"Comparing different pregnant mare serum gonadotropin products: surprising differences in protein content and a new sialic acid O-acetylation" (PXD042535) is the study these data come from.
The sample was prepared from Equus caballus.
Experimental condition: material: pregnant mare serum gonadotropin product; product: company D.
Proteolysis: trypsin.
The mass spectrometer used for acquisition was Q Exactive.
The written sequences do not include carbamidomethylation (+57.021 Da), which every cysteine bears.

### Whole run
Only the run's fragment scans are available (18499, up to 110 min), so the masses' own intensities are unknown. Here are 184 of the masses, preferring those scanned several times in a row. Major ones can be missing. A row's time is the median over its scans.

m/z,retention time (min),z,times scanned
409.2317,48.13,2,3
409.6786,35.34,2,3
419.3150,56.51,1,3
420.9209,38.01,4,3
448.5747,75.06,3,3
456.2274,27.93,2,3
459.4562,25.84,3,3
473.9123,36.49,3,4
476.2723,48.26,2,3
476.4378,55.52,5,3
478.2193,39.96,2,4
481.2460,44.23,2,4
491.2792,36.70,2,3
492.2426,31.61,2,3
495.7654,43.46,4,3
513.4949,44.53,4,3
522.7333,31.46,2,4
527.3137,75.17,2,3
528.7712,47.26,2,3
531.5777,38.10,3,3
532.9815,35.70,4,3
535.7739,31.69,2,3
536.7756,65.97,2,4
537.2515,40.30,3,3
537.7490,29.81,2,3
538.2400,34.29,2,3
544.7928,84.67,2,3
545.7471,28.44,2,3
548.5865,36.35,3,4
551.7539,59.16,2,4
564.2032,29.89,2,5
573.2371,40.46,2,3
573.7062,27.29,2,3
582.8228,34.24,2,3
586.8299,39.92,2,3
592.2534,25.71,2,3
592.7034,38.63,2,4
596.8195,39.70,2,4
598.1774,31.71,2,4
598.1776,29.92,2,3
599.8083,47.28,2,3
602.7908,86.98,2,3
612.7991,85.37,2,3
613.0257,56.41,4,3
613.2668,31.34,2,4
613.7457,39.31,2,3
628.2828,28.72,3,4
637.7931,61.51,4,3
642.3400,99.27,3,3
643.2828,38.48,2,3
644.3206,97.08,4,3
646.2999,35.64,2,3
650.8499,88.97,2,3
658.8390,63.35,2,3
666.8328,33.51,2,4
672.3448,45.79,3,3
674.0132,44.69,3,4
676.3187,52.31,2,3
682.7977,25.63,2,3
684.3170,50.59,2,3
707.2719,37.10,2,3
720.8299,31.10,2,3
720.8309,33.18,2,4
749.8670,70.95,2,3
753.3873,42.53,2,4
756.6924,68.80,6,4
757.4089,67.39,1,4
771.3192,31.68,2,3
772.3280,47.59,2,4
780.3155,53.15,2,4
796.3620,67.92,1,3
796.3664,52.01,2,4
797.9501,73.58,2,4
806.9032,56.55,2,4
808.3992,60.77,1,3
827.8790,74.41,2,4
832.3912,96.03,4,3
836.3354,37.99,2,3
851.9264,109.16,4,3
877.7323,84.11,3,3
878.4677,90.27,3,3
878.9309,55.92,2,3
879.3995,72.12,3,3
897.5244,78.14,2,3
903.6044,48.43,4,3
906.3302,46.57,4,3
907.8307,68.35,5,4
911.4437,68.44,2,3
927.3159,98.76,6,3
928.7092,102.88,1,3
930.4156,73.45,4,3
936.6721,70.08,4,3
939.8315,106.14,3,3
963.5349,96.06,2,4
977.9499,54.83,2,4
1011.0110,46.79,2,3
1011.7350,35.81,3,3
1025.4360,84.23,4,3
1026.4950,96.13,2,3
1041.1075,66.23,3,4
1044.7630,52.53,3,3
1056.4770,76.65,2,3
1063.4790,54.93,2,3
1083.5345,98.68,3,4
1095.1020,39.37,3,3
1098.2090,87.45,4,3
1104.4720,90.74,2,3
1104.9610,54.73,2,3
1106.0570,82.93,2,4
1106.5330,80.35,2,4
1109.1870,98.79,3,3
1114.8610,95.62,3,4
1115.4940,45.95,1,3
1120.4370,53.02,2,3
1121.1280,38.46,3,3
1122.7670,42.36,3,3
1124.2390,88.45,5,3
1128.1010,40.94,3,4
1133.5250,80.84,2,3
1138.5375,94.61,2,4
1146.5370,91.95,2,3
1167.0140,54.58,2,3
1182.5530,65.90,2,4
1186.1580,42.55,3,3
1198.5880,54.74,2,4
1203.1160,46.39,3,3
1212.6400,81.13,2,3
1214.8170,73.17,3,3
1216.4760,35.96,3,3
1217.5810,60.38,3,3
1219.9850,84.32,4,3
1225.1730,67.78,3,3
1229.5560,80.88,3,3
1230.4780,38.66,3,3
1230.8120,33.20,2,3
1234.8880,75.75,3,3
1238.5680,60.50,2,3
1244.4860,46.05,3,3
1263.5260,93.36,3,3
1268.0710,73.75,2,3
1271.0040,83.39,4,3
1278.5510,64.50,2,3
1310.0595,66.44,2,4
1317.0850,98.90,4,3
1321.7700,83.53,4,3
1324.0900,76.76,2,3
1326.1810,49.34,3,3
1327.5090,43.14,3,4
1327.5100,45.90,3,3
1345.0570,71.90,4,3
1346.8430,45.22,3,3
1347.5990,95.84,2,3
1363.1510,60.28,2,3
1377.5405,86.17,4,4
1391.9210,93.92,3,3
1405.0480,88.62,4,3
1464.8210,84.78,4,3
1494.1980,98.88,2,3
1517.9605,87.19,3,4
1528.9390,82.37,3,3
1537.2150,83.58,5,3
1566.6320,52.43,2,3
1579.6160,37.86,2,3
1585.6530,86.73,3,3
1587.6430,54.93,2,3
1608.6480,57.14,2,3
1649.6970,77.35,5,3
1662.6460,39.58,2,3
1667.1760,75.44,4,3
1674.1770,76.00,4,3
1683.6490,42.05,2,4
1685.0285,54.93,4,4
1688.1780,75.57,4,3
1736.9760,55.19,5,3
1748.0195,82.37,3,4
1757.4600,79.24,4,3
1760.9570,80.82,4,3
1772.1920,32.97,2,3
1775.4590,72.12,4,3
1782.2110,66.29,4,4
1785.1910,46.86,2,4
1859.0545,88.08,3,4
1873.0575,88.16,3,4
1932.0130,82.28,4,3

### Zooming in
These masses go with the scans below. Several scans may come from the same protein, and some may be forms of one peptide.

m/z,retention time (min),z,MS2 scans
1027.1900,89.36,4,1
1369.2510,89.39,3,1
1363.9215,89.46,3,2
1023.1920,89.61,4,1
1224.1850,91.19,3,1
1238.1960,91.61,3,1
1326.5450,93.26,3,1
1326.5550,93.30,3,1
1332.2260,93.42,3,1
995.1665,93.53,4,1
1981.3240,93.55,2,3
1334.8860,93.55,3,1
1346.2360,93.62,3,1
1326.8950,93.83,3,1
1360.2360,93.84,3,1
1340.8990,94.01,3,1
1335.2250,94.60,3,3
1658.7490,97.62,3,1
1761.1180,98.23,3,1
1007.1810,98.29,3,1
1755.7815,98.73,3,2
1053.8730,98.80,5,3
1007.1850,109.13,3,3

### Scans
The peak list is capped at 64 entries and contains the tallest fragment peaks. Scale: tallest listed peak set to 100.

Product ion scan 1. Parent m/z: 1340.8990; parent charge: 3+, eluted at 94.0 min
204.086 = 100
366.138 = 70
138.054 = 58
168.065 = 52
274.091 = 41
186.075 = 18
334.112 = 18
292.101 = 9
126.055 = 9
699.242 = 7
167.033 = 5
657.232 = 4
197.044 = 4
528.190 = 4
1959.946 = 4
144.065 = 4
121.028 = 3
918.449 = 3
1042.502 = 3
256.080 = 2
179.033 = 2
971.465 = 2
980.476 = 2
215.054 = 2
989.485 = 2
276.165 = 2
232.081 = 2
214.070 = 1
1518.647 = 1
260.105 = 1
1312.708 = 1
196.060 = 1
Possible sequences: no reliable match

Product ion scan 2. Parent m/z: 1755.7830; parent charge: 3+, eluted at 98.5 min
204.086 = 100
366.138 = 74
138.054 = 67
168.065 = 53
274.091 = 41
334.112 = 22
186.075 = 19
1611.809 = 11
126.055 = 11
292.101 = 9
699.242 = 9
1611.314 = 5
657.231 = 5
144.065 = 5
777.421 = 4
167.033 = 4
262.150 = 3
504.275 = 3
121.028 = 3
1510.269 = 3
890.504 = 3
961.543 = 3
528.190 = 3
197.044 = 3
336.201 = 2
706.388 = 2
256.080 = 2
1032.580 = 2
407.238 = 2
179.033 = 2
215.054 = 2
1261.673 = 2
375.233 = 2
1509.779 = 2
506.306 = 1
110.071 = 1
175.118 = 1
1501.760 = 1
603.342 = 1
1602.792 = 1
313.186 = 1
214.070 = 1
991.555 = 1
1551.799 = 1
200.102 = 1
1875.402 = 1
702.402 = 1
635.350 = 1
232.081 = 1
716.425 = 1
Possible sequences:
- VVHAVEAALAAFNAQNN[Glycan:HexNAc5Hex4NeuAc2]GSYFQLVEISR picked at isotope +1 (confidence 90%)
Annotated peaks: y1 at 175.118 | y2 at 262.150 | y3 at 375.233 | y4 at 504.275 | y5 at 603.342 | y6 at 716.425 | y8 at 991.555 | b3 at 336.201 | b4 at 407.238 | b5 at 506.306 | b6 at 635.350 | b7 at 706.388 | b8 at 777.421 | b9 at 890.504 | b10 at 961.543 | b11 at 1032.580 | HexNAc fragment oxonium at 138.054 | HexNAc fragment oxonium at 144.065 | HexNAc-2H2O oxonium at 168.065 | HexNAc-H2O oxonium at 186.075 | HexNAc oxonium at 204.086 | NeuAc-H2O oxonium at 274.091 | NeuAc oxonium at 292.101 | HexHexNAc oxonium at 366.138 | Hex2HexNAc oxonium at 528.190 | HexHexNAcNeuAc oxonium at 657.231 | Y0++ at 1509.779 | Y1++ at 1611.314 | int AQ at 200.102 | imm H at 110.071 | Y0++ isotope at 1510.269 | Y1++ isotope at 1611.809

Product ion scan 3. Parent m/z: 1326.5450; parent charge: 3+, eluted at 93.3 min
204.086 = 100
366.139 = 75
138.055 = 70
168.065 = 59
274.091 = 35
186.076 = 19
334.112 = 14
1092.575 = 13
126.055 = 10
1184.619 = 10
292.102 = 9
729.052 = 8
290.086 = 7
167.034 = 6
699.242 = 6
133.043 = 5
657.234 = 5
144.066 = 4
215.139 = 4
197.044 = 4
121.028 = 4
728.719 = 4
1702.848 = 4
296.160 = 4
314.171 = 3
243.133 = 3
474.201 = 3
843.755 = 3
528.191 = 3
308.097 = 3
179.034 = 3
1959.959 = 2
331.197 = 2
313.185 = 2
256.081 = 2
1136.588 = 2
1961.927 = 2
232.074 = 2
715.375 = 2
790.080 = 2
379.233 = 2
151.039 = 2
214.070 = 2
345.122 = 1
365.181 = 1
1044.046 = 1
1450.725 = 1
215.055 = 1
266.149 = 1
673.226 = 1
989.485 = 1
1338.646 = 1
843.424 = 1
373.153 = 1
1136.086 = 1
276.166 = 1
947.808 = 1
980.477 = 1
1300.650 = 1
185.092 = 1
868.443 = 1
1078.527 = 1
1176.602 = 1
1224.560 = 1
Possible sequences: unidentified

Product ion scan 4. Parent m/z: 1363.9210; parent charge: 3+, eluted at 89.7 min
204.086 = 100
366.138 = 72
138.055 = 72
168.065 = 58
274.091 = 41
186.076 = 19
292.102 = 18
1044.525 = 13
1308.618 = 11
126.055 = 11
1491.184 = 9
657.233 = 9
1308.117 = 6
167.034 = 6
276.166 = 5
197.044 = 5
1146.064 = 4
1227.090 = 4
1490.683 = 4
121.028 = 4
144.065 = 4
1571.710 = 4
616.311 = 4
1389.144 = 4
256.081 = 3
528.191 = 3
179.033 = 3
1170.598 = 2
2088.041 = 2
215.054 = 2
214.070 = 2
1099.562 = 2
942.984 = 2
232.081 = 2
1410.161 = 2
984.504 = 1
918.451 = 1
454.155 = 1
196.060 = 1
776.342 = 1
Possible sequences:
- KVCLDCPLLAPLN[Glycan:HexNAc4Hex5NeuAc2]DTR (confidence 90%)
Annotated peaks: y2 at 276.166 | b5 at 616.311 | b6 at 776.342 | b9 at 1099.562 | b10 at 1170.598 | HexNAc fragment oxonium at 138.055 | HexNAc fragment oxonium at 144.065 | HexNAc-2H2O oxonium at 168.065 | HexNAc-H2O oxonium at 186.076 | HexNAc oxonium at 204.086 | NeuAc-H2O oxonium at 274.091 | NeuAc oxonium at 292.102 | HexHexNAc oxonium at 366.138 | Hex2HexNAc oxonium at 528.191 | HexHexNAcNeuAc oxonium at 657.233 | Y0++ at 942.984 | Y1++ at 1044.525 | Y2++ at 1146.064 | Y3++ at 1227.090 | Y4++ at 1308.117 | Y5++ at 1389.144 | Y1 at 2088.041 | Y4++ isotope at 1308.618

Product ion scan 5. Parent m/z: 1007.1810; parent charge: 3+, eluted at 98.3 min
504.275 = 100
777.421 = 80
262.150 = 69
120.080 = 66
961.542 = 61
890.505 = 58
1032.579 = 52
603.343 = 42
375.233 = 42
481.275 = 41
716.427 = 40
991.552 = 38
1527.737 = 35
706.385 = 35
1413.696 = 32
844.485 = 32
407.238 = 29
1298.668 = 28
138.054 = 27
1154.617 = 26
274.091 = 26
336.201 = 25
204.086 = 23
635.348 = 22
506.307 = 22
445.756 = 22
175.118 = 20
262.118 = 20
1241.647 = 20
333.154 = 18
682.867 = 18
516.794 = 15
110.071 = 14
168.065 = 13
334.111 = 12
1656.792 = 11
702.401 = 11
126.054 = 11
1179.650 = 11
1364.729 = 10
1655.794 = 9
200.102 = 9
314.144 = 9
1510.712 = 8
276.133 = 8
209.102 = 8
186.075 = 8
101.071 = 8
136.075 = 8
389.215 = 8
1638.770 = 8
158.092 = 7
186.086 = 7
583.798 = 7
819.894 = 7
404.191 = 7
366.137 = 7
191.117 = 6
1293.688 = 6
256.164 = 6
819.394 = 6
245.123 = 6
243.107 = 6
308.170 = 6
Possible sequences:
- VVHAVEAALAAFNAQNN[Deamidated]GSYFQLVEISR (confidence 98%)
Annotated peaks: y1 at 175.118 | y2 at 262.150 | y3 at 375.233 | y4 at 504.275 | y5 at 603.343 | y6 at 716.427 | y7 at 844.485 | y8 at 991.552 | y9 at 1154.617 | y10 at 1241.647 | y11 at 1298.668 | y12 at 1413.696 | y13 at 1527.737 | y14 at 1655.794 | b3 at 336.201 | b4 at 407.238 | b5 at 506.307 | b6 at 635.348 | b7 at 706.385 | b8 at 777.421 | b8++ at 389.215 | b9 at 890.505 | b9++ at 445.756 | b10 at 961.542 | b10++ at 481.275 | b11 at 1032.579 | b11++ at 516.794 | b12 at 1179.650 | b13 at 1293.688 | b14 at 1364.729 | b14++ at 682.867 | y1-NH3 at 158.092 | y2-NH3 at 245.123 | y13-NH3 at 1510.712 | y14-NH3 at 1638.770 | y14-H2O++ at 819.394 | y14-NH3++ at 819.894 | int NA at 186.086 | int AQ at 200.102 | int HA at 209.102 | int QN at 243.107 | int AAL at 256.164 | int FN at 262.118 | int FQ at 276.133 | int VHA at 308.170 | int NAQ at 314.144 | int AFN at 333.154 | int AAFN at 404.191 | imm Q at 101.071 | imm H at 110.071 | imm F at 120.080 | imm Y at 136.075 | y14 isotope at 1656.792

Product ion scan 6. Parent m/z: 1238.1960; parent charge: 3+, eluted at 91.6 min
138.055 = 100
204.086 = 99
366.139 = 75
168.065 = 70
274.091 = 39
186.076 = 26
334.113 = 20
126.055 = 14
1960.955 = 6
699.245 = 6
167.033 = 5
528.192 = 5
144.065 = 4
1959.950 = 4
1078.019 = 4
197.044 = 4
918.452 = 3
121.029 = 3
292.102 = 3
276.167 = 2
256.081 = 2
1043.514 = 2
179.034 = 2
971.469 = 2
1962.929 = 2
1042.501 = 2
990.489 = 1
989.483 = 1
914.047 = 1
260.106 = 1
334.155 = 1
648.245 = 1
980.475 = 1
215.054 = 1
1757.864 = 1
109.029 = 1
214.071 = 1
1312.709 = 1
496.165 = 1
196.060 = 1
Possible sequences: unidentified

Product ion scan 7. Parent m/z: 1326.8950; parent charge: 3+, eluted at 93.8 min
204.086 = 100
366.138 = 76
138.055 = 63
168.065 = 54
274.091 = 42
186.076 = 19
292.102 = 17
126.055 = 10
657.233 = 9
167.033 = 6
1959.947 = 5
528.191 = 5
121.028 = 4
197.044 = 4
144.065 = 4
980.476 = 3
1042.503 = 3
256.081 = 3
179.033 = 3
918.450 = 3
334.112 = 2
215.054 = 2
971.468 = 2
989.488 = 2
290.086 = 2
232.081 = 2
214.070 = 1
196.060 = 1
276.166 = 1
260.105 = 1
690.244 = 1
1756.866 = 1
Possible sequences:
- VCLDCPLLAPLNDTR plus an N-glycan near 2222 Da; its composition is open (confidence 90%)
Annotated peaks: y2 at 276.166 | b2 at 260.105 | b8 at 971.468 | b9 at 1042.503 | HexNAc fragment oxonium at 138.055 | HexNAc fragment oxonium at 144.065 | HexNAc-2H2O oxonium at 168.065 | HexNAc-H2O oxonium at 186.076 | HexNAc oxonium at 204.086 | NeuAc-H2O oxonium at 274.091 | NeuAc oxonium at 292.102 | HexHexNAc oxonium at 366.138 | Hex2HexNAc oxonium at 528.191 | HexHexNAcNeuAc oxonium at 657.233 | Y1++ at 980.476 | Y0 at 1756.866 | Y1 at 1959.947

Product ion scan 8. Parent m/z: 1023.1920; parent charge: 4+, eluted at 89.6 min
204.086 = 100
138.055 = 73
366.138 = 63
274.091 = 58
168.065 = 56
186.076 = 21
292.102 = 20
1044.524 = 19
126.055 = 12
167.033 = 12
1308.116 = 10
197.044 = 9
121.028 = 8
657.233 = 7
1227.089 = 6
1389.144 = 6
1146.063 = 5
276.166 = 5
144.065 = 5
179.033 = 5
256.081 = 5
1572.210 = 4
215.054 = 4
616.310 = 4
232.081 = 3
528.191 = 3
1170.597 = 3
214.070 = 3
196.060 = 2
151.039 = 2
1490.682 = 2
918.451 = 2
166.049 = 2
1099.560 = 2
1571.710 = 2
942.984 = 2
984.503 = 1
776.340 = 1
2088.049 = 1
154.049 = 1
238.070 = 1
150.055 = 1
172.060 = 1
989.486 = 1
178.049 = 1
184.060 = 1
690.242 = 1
Possible sequences:
- KVCLDCPLLAPLN[Glycan:HexNAc4Hex5NeuAc2]DTR (confidence 90%)
Annotated peaks: y2 at 276.166 | b5 at 616.310 | b6 at 776.340 | b9 at 1099.560 | b10 at 1170.597 | HexNAc fragment oxonium at 138.055 | HexNAc fragment oxonium at 144.065 | HexNAc-2H2O oxonium at 168.065 | HexNAc-H2O oxonium at 186.076 | HexNAc oxonium at 204.086 | NeuAc-H2O oxonium at 274.091 | NeuAc oxonium at 292.102 | HexHexNAc oxonium at 366.138 | Hex2HexNAc oxonium at 528.191 | HexHexNAcNeuAc oxonium at 657.233 | Y0++ at 942.984 | Y1++ at 1044.524 | Y2++ at 1146.063 | Y3++ at 1227.089 | Y4++ at 1308.116 | Y5++ at 1389.144 | Y1 at 2088.049

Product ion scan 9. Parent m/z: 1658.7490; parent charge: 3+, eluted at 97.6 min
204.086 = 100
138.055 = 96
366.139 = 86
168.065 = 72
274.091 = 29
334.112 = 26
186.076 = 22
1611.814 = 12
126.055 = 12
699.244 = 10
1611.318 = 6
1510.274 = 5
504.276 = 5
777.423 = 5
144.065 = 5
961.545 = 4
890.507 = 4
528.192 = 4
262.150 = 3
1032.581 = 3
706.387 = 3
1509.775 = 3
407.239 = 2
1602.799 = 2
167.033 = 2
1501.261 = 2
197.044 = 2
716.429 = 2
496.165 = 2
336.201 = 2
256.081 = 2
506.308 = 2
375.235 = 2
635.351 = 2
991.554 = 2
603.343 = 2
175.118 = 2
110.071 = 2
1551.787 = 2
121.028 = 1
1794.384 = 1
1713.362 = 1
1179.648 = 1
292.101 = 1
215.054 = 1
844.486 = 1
Possible sequences:
- VVHAVEAALAAFNAQNN[Glycan:HexNAc5Hex4NeuAc1]GSYFQLVEISR picked at isotope +1 (confidence 90%)
Annotated peaks: y1 at 175.118 | y2 at 262.150 | y3 at 375.235 | y4 at 504.276 | y5 at 603.343 | y6 at 716.429 | y7 at 844.486 | y8 at 991.554 | b3 at 336.201 | b4 at 407.239 | b5 at 506.308 | b6 at 635.351 | b7 at 706.387 | b8 at 777.423 | b9 at 890.507 | b10 at 961.545 | b11 at 1032.581 | b12 at 1179.648 | HexNAc fragment oxonium at 138.055 | HexNAc fragment oxonium at 144.065 | HexNAc-2H2O oxonium at 168.065 | HexNAc-H2O oxonium at 186.076 | HexNAc oxonium at 204.086 | NeuAc-H2O oxonium at 274.091 | NeuAc oxonium at 292.101 | HexHexNAc oxonium at 366.139 | Hex2HexNAc oxonium at 528.192 | Y0++ at 1509.775 | Y1++ at 1611.318 | imm H at 110.071 | Y0++ isotope at 1510.274 | Y1++ isotope at 1611.814

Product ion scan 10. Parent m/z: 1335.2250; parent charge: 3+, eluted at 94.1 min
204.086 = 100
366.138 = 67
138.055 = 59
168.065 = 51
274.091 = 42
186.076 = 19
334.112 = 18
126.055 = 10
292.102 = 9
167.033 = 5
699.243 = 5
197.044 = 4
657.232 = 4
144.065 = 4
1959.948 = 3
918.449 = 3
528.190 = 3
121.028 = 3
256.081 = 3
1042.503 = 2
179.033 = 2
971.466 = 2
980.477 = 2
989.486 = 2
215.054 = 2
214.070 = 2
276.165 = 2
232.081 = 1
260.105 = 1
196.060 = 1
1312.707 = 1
Possible sequences: unassigned

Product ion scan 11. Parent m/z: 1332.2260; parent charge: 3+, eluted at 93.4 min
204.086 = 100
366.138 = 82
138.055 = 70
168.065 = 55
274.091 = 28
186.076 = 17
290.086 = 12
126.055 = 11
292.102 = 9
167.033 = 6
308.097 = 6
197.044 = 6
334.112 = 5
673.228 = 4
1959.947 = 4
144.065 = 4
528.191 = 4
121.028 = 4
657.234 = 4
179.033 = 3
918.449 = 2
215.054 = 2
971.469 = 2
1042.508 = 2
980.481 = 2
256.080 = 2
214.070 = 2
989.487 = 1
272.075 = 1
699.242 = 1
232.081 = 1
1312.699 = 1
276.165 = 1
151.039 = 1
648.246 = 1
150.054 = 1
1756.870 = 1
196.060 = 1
Possible sequences:
- VCLDCPLLAPLNDTR, glycosylated (about 2238 Da of glycan, composition uncertain) (confidence 90%)
Annotated peaks: y2 at 276.165 | b5 at 648.246 | b8 at 971.469 | b9 at 1042.508 | HexNAc fragment oxonium at 138.055 | HexNAc fragment oxonium at 144.065 | HexNAc-2H2O oxonium at 168.065 | HexNAc-H2O oxonium at 186.076 | HexNAc oxonium at 204.086 | NeuAc-H2O oxonium at 274.091 | NeuAc oxonium at 292.102 | HexHexNAc oxonium at 366.138 | Hex2HexNAc oxonium at 528.191 | HexHexNAcNeuAc oxonium at 657.234 | Y1++ at 980.481 | Y0 at 1756.870 | Y1 at 1959.947

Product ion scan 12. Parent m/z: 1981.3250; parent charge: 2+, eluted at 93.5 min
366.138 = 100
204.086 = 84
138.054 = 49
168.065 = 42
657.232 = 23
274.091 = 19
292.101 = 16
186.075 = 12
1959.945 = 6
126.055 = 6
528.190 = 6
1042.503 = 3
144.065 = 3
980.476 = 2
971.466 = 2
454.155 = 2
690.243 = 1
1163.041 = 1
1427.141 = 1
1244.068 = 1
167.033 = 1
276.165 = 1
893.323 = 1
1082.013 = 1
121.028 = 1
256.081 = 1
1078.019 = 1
Possible sequences:
- VCLDCPLLAPLN[Glycan:HexNAc4Hex5NeuAc2]DTR (confidence 90%)
Annotated peaks: y2 at 276.165 | b8 at 971.466 | b9 at 1042.503 | HexNAc fragment oxonium at 138.054 | HexNAc fragment oxonium at 144.065 | HexNAc-2H2O oxonium at 168.065 | HexNAc-H2O oxonium at 186.075 | HexNAc oxonium at 204.086 | NeuAc-H2O oxonium at 274.091 | NeuAc oxonium at 292.101 | HexHexNAc oxonium at 366.138 | Hex2HexNAc oxonium at 528.190 | HexHexNAcNeuAc oxonium at 657.232 | Y1++ at 980.476 | Y2++ at 1082.013 | Y3++ at 1163.041 | Y4++ at 1244.068 | Y1 at 1959.945

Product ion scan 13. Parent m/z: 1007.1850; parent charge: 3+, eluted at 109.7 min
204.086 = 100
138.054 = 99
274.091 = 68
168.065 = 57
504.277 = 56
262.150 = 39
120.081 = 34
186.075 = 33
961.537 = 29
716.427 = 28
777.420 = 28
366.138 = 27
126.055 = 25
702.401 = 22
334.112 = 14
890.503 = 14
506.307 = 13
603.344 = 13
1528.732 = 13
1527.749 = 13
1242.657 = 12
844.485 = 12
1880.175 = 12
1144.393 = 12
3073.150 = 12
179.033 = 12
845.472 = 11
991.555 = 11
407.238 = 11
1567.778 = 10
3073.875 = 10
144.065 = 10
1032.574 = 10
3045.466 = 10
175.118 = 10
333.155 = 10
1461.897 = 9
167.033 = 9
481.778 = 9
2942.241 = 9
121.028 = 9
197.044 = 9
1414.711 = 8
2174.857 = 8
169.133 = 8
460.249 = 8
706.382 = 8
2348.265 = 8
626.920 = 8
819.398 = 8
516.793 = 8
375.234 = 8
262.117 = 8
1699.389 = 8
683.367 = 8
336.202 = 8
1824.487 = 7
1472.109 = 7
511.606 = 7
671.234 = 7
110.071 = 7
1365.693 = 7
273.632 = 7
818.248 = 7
Possible sequences:
- VVHAVEAALAAFNAQNN[Deamidated]GSYFQLVEISR (confidence 45%)
- VVHAVEAALAAFN[Deamidated]AQNNGSYFQLVEISR (confidence 25%)
- VVHAVEAALAAFNAQN[Deamidated]NGSYFQLVEISR (confidence 15%)
Annotated peaks for the leading candidate: y1 at 175.118 | y2 at 262.150 | y3 at 375.234 | y4 at 504.277 | y5 at 603.344 | y6 at 716.427 | y7 at 844.485 | y8 at 991.555 | y13 at 1527.749 | b3 at 336.202 | b4 at 407.238 | b5 at 506.307 | b7 at 706.382 | b8 at 777.420 | b9 at 890.503 | b10 at 961.537 | b11 at 1032.574 | b11++ at 516.793 | y14-H2O++ at 819.398 | int AFN at 333.155 | imm H at 110.071 | imm F at 120.081

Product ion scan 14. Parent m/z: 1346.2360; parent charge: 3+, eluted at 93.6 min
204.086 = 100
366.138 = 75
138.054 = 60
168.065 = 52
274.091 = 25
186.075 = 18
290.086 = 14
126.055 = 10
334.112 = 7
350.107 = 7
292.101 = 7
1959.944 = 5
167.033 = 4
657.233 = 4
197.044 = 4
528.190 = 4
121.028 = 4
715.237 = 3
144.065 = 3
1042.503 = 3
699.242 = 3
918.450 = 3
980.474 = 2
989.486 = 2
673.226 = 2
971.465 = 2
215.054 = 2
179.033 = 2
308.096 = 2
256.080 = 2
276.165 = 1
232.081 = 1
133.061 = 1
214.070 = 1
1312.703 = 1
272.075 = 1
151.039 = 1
Possible sequences: no reliable match

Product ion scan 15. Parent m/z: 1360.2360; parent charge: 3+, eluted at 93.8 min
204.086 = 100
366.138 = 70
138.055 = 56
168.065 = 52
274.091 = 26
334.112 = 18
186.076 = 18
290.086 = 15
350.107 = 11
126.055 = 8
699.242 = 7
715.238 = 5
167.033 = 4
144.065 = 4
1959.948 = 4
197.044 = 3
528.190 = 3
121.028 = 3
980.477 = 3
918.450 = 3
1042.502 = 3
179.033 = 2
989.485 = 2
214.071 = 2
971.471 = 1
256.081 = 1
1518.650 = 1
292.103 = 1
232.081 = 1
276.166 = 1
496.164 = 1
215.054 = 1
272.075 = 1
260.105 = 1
Possible sequences: none found

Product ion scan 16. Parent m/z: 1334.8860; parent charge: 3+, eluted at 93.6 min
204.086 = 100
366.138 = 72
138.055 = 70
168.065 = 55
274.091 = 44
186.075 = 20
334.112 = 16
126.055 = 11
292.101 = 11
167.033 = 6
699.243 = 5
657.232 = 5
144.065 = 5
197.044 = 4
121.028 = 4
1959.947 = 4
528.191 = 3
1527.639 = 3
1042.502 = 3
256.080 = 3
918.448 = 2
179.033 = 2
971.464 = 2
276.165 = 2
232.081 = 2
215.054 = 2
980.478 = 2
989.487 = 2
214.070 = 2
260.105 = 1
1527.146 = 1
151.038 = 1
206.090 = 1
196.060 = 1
Possible sequences: unassigned

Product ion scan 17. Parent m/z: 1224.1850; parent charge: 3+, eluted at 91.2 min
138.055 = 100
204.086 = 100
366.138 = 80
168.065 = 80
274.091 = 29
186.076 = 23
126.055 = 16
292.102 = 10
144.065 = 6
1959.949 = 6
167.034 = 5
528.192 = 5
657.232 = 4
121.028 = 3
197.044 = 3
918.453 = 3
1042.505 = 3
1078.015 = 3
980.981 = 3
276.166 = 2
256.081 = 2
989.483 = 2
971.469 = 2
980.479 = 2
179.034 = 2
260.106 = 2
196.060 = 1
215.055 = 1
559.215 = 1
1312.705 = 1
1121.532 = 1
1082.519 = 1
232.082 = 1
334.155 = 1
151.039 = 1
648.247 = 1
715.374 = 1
Possible sequences: unidentified

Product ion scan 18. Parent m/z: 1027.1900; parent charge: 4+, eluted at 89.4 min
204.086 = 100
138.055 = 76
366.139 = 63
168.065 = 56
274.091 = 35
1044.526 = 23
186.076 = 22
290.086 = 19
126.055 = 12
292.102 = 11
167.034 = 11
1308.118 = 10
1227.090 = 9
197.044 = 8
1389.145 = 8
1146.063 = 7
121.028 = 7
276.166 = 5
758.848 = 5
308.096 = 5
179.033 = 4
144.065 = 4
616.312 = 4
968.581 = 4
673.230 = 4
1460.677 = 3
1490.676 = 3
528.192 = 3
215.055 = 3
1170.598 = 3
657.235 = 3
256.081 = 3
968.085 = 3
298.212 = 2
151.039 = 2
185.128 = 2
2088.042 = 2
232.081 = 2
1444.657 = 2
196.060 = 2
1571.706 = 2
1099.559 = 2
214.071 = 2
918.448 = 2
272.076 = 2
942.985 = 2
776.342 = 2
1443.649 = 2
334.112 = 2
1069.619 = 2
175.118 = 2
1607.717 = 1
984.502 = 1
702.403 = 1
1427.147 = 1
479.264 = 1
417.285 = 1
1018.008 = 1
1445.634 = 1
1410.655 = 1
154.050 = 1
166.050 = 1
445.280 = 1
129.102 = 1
Possible sequences:
- KVCLDCPLLAPLN[Glycan:HexNAc4Hex5NeuAc1NeuGc1]DTR (confidence 90%)
Annotated peaks: y1 at 175.118 | y2 at 276.166 | b5 at 616.312 | b6 at 776.342 | b9 at 1099.559 | b10 at 1170.598 | HexNAc fragment oxonium at 138.055 | HexNAc fragment oxonium at 144.065 | HexNAc-2H2O oxonium at 168.065 | HexNAc-H2O oxonium at 186.076 | HexNAc oxonium at 204.086 | NeuAc-H2O oxonium at 274.091 | NeuGc-H2O oxonium at 290.086 | NeuAc oxonium at 292.102 | NeuGc oxonium at 308.096 | HexHexNAc oxonium at 366.139 | Hex2HexNAc oxonium at 528.192 | HexHexNAcNeuAc oxonium at 657.235 | Y0++ at 942.985 | Y1++ at 1044.526 | Y2++ at 1146.063 | Y3++ at 1227.090 | Y4++ at 1308.118 | Y5++ at 1389.145 | Y1 at 2088.042 | int LA at 185.128 | int LLA at 298.212

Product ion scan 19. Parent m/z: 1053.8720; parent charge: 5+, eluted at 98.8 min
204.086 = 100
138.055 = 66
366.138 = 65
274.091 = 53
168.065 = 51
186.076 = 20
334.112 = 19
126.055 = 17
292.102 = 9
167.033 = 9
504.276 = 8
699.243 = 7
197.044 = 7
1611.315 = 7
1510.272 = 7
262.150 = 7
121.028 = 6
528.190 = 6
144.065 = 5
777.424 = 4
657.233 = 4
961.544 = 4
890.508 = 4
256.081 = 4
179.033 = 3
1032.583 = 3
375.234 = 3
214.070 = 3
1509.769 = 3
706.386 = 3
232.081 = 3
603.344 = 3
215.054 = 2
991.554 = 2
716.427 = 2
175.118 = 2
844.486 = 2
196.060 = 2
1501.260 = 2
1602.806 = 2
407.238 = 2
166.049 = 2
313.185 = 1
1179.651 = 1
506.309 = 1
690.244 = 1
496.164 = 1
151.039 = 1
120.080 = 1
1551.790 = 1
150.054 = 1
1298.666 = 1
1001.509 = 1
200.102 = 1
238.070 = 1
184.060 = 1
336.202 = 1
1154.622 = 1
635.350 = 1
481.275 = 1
Possible sequences:
- VVHAVEAALAAFNAQNN[Glycan:HexNAc5Hex4NeuAc2]GSYFQLVEISR picked at isotope +1 (confidence 90%)
Annotated peaks: y1 at 175.118 | y2 at 262.150 | y3 at 375.234 | y4 at 504.276 | y5 at 603.344 | y6 at 716.427 | y7 at 844.486 | y8 at 991.554 | y9 at 1154.622 | y11 at 1298.666 | b3 at 336.202 | b4 at 407.238 | b5 at 506.309 | b6 at 635.350 | b7 at 706.386 | b8 at 777.424 | b9 at 890.508 | b10 at 961.544 | b10++ at 481.275 | b11 at 1032.583 | b12 at 1179.651 | HexNAc fragment oxonium at 138.055 | HexNAc fragment oxonium at 144.065 | HexNAc-2H2O oxonium at 168.065 | HexNAc-H2O oxonium at 186.076 | HexNAc oxonium at 204.086 | NeuAc-H2O oxonium at 274.091 | NeuAc oxonium at 292.102 | HexHexNAc oxonium at 366.138 | Hex2HexNAc oxonium at 528.190 | HexHexNAcNeuAc oxonium at 657.233 | Y0++ at 1509.769 | Y1++ at 1611.315 | int AQ at 200.102 | imm F at 120.080 | Y0++ isotope at 1510.272

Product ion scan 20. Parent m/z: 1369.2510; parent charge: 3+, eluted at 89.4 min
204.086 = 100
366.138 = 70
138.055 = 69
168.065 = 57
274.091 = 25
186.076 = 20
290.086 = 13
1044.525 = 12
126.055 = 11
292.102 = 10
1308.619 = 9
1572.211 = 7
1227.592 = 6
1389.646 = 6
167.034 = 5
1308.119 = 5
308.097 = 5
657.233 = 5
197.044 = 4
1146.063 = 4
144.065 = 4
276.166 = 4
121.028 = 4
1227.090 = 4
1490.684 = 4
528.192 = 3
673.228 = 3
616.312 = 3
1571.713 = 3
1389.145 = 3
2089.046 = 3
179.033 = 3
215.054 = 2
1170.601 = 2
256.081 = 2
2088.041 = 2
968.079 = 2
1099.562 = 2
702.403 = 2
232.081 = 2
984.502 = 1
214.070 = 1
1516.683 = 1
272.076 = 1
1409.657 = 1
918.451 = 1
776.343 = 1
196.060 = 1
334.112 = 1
Possible sequences:
- KVCLDCPLLAPLN[Glycan:HexNAc4Hex5NeuAc1NeuGc1]DTR (confidence 90%)
Annotated peaks: y2 at 276.166 | b5 at 616.312 | b6 at 776.343 | b9 at 1099.562 | b10 at 1170.601 | HexNAc fragment oxonium at 138.055 | HexNAc fragment oxonium at 144.065 | HexNAc-2H2O oxonium at 168.065 | HexNAc-H2O oxonium at 186.076 | HexNAc oxonium at 204.086 | NeuAc-H2O oxonium at 274.091 | NeuGc-H2O oxonium at 290.086 | NeuAc oxonium at 292.102 | NeuGc oxonium at 308.097 | HexHexNAc oxonium at 366.138 | Hex2HexNAc oxonium at 528.192 | HexHexNAcNeuAc oxonium at 657.233 | Y1++ at 1044.525 | Y2++ at 1146.063 | Y3++ at 1227.090 | Y4++ at 1308.119 | Y5++ at 1389.145 | Y1 at 2088.041 | Y3++ isotope at 1227.592 | Y4++ isotope at 1308.619 | Y5++ isotope at 1389.646 | Y1 isotope at 2089.046

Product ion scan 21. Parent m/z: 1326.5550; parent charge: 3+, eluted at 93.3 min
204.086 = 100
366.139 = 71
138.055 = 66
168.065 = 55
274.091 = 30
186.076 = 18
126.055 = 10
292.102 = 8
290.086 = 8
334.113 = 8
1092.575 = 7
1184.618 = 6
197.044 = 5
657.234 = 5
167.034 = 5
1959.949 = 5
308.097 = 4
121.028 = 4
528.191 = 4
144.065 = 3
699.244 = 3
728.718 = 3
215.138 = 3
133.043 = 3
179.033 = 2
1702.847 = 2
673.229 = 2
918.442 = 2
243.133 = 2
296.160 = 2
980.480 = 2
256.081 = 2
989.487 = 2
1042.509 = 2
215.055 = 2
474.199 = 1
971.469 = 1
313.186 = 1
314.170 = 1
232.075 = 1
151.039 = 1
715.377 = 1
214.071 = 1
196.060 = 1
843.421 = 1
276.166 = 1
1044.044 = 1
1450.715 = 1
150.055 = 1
Possible sequences: not identified

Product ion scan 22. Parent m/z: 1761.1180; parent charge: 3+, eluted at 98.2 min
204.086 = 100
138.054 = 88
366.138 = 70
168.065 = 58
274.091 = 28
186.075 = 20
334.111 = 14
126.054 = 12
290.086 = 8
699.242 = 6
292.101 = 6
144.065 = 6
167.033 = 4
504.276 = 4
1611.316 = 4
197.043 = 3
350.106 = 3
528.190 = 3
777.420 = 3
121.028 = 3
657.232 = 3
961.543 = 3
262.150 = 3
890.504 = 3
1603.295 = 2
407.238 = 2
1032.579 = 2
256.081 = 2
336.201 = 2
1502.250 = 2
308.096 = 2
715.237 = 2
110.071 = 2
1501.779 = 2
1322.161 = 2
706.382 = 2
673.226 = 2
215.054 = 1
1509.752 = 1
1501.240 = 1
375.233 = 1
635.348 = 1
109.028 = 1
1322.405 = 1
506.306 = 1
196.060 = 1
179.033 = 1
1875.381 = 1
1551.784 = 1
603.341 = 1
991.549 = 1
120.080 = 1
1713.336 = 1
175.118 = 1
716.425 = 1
Possible sequences: no peptide assigned

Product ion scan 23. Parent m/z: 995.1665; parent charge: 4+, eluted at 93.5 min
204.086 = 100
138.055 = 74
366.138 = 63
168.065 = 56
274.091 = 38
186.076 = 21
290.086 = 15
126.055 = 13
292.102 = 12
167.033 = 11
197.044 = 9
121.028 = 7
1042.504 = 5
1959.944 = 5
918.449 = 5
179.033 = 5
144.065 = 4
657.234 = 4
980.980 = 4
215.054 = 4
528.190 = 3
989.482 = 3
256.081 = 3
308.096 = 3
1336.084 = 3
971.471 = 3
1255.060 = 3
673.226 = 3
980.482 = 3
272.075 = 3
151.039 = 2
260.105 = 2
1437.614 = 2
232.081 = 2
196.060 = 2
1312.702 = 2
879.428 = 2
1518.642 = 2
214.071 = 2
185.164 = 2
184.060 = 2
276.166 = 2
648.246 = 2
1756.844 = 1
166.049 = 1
Possible sequences: no reliable match

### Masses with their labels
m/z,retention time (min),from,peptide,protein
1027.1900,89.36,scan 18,KVCLDCPLLAPLN[Glycan:HexNAc4Hex5NeuAc1NeuGc1]DTR,AHSG
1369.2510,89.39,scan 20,KVCLDCPLLAPLN[Glycan:HexNAc4Hex5NeuAc1NeuGc1]DTR,AHSG
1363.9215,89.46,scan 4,KVCLDCPLLAPLN[Glycan:HexNAc4Hex5NeuAc2]DTR,AHSG
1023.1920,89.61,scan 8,KVCLDCPLLAPLN[Glycan:HexNAc4Hex5NeuAc2]DTR,AHSG
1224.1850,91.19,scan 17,unassigned,-
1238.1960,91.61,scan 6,unassigned,-
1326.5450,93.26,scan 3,unassigned,-
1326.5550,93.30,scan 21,unassigned,-
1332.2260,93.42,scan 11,"VCLDCPLLAPLNDTR with an N-glycan of about 2238 Da, composition not settled",AHSG
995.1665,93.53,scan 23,unassigned,-
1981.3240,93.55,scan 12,VCLDCPLLAPLN[Glycan:HexNAc4Hex5NeuAc2]DTR,AHSG
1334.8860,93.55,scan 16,unassigned,-
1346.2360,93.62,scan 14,unassigned,-
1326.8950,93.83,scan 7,VCLDCPLLAPLNDTR plus an N-glycan near 2222 Da; its composition is open,AHSG
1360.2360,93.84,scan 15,unassigned,-
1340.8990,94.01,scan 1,unassigned,-
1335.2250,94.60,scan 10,unassigned,-
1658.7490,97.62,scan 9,VVHAVEAALAAFNAQNN[Glycan:HexNAc5Hex4NeuAc1]GSYFQLVEISR picked at isotope +1,AHSG
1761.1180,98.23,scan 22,unassigned,-
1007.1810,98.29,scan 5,VVHAVEAALAAFNAQNN[Deamidated]GSYFQLVEISR,AHSG
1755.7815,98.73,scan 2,VVHAVEAALAAFNAQNN[Glycan:HexNAc5Hex4NeuAc2]GSYFQLVEISR picked at isotope +1,AHSG
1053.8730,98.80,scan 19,VVHAVEAALAAFNAQNN[Glycan:HexNAc5Hex4NeuAc2]GSYFQLVEISR picked at isotope +1,AHSG
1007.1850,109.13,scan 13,VVHAVEAALAAFNAQNN[Deamidated]GSYFQLVEISR (uncertain),AHSG

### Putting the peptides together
- Scans 2, 4, 5, 7, 8, 9, 11, 12, 13, 18, 19 and 20: 3 peptides of Alpha-2-HS-glycoprotein (AHSG, A0A5F5Q0V8). These scans cover residues 143-186 of its 363 residues.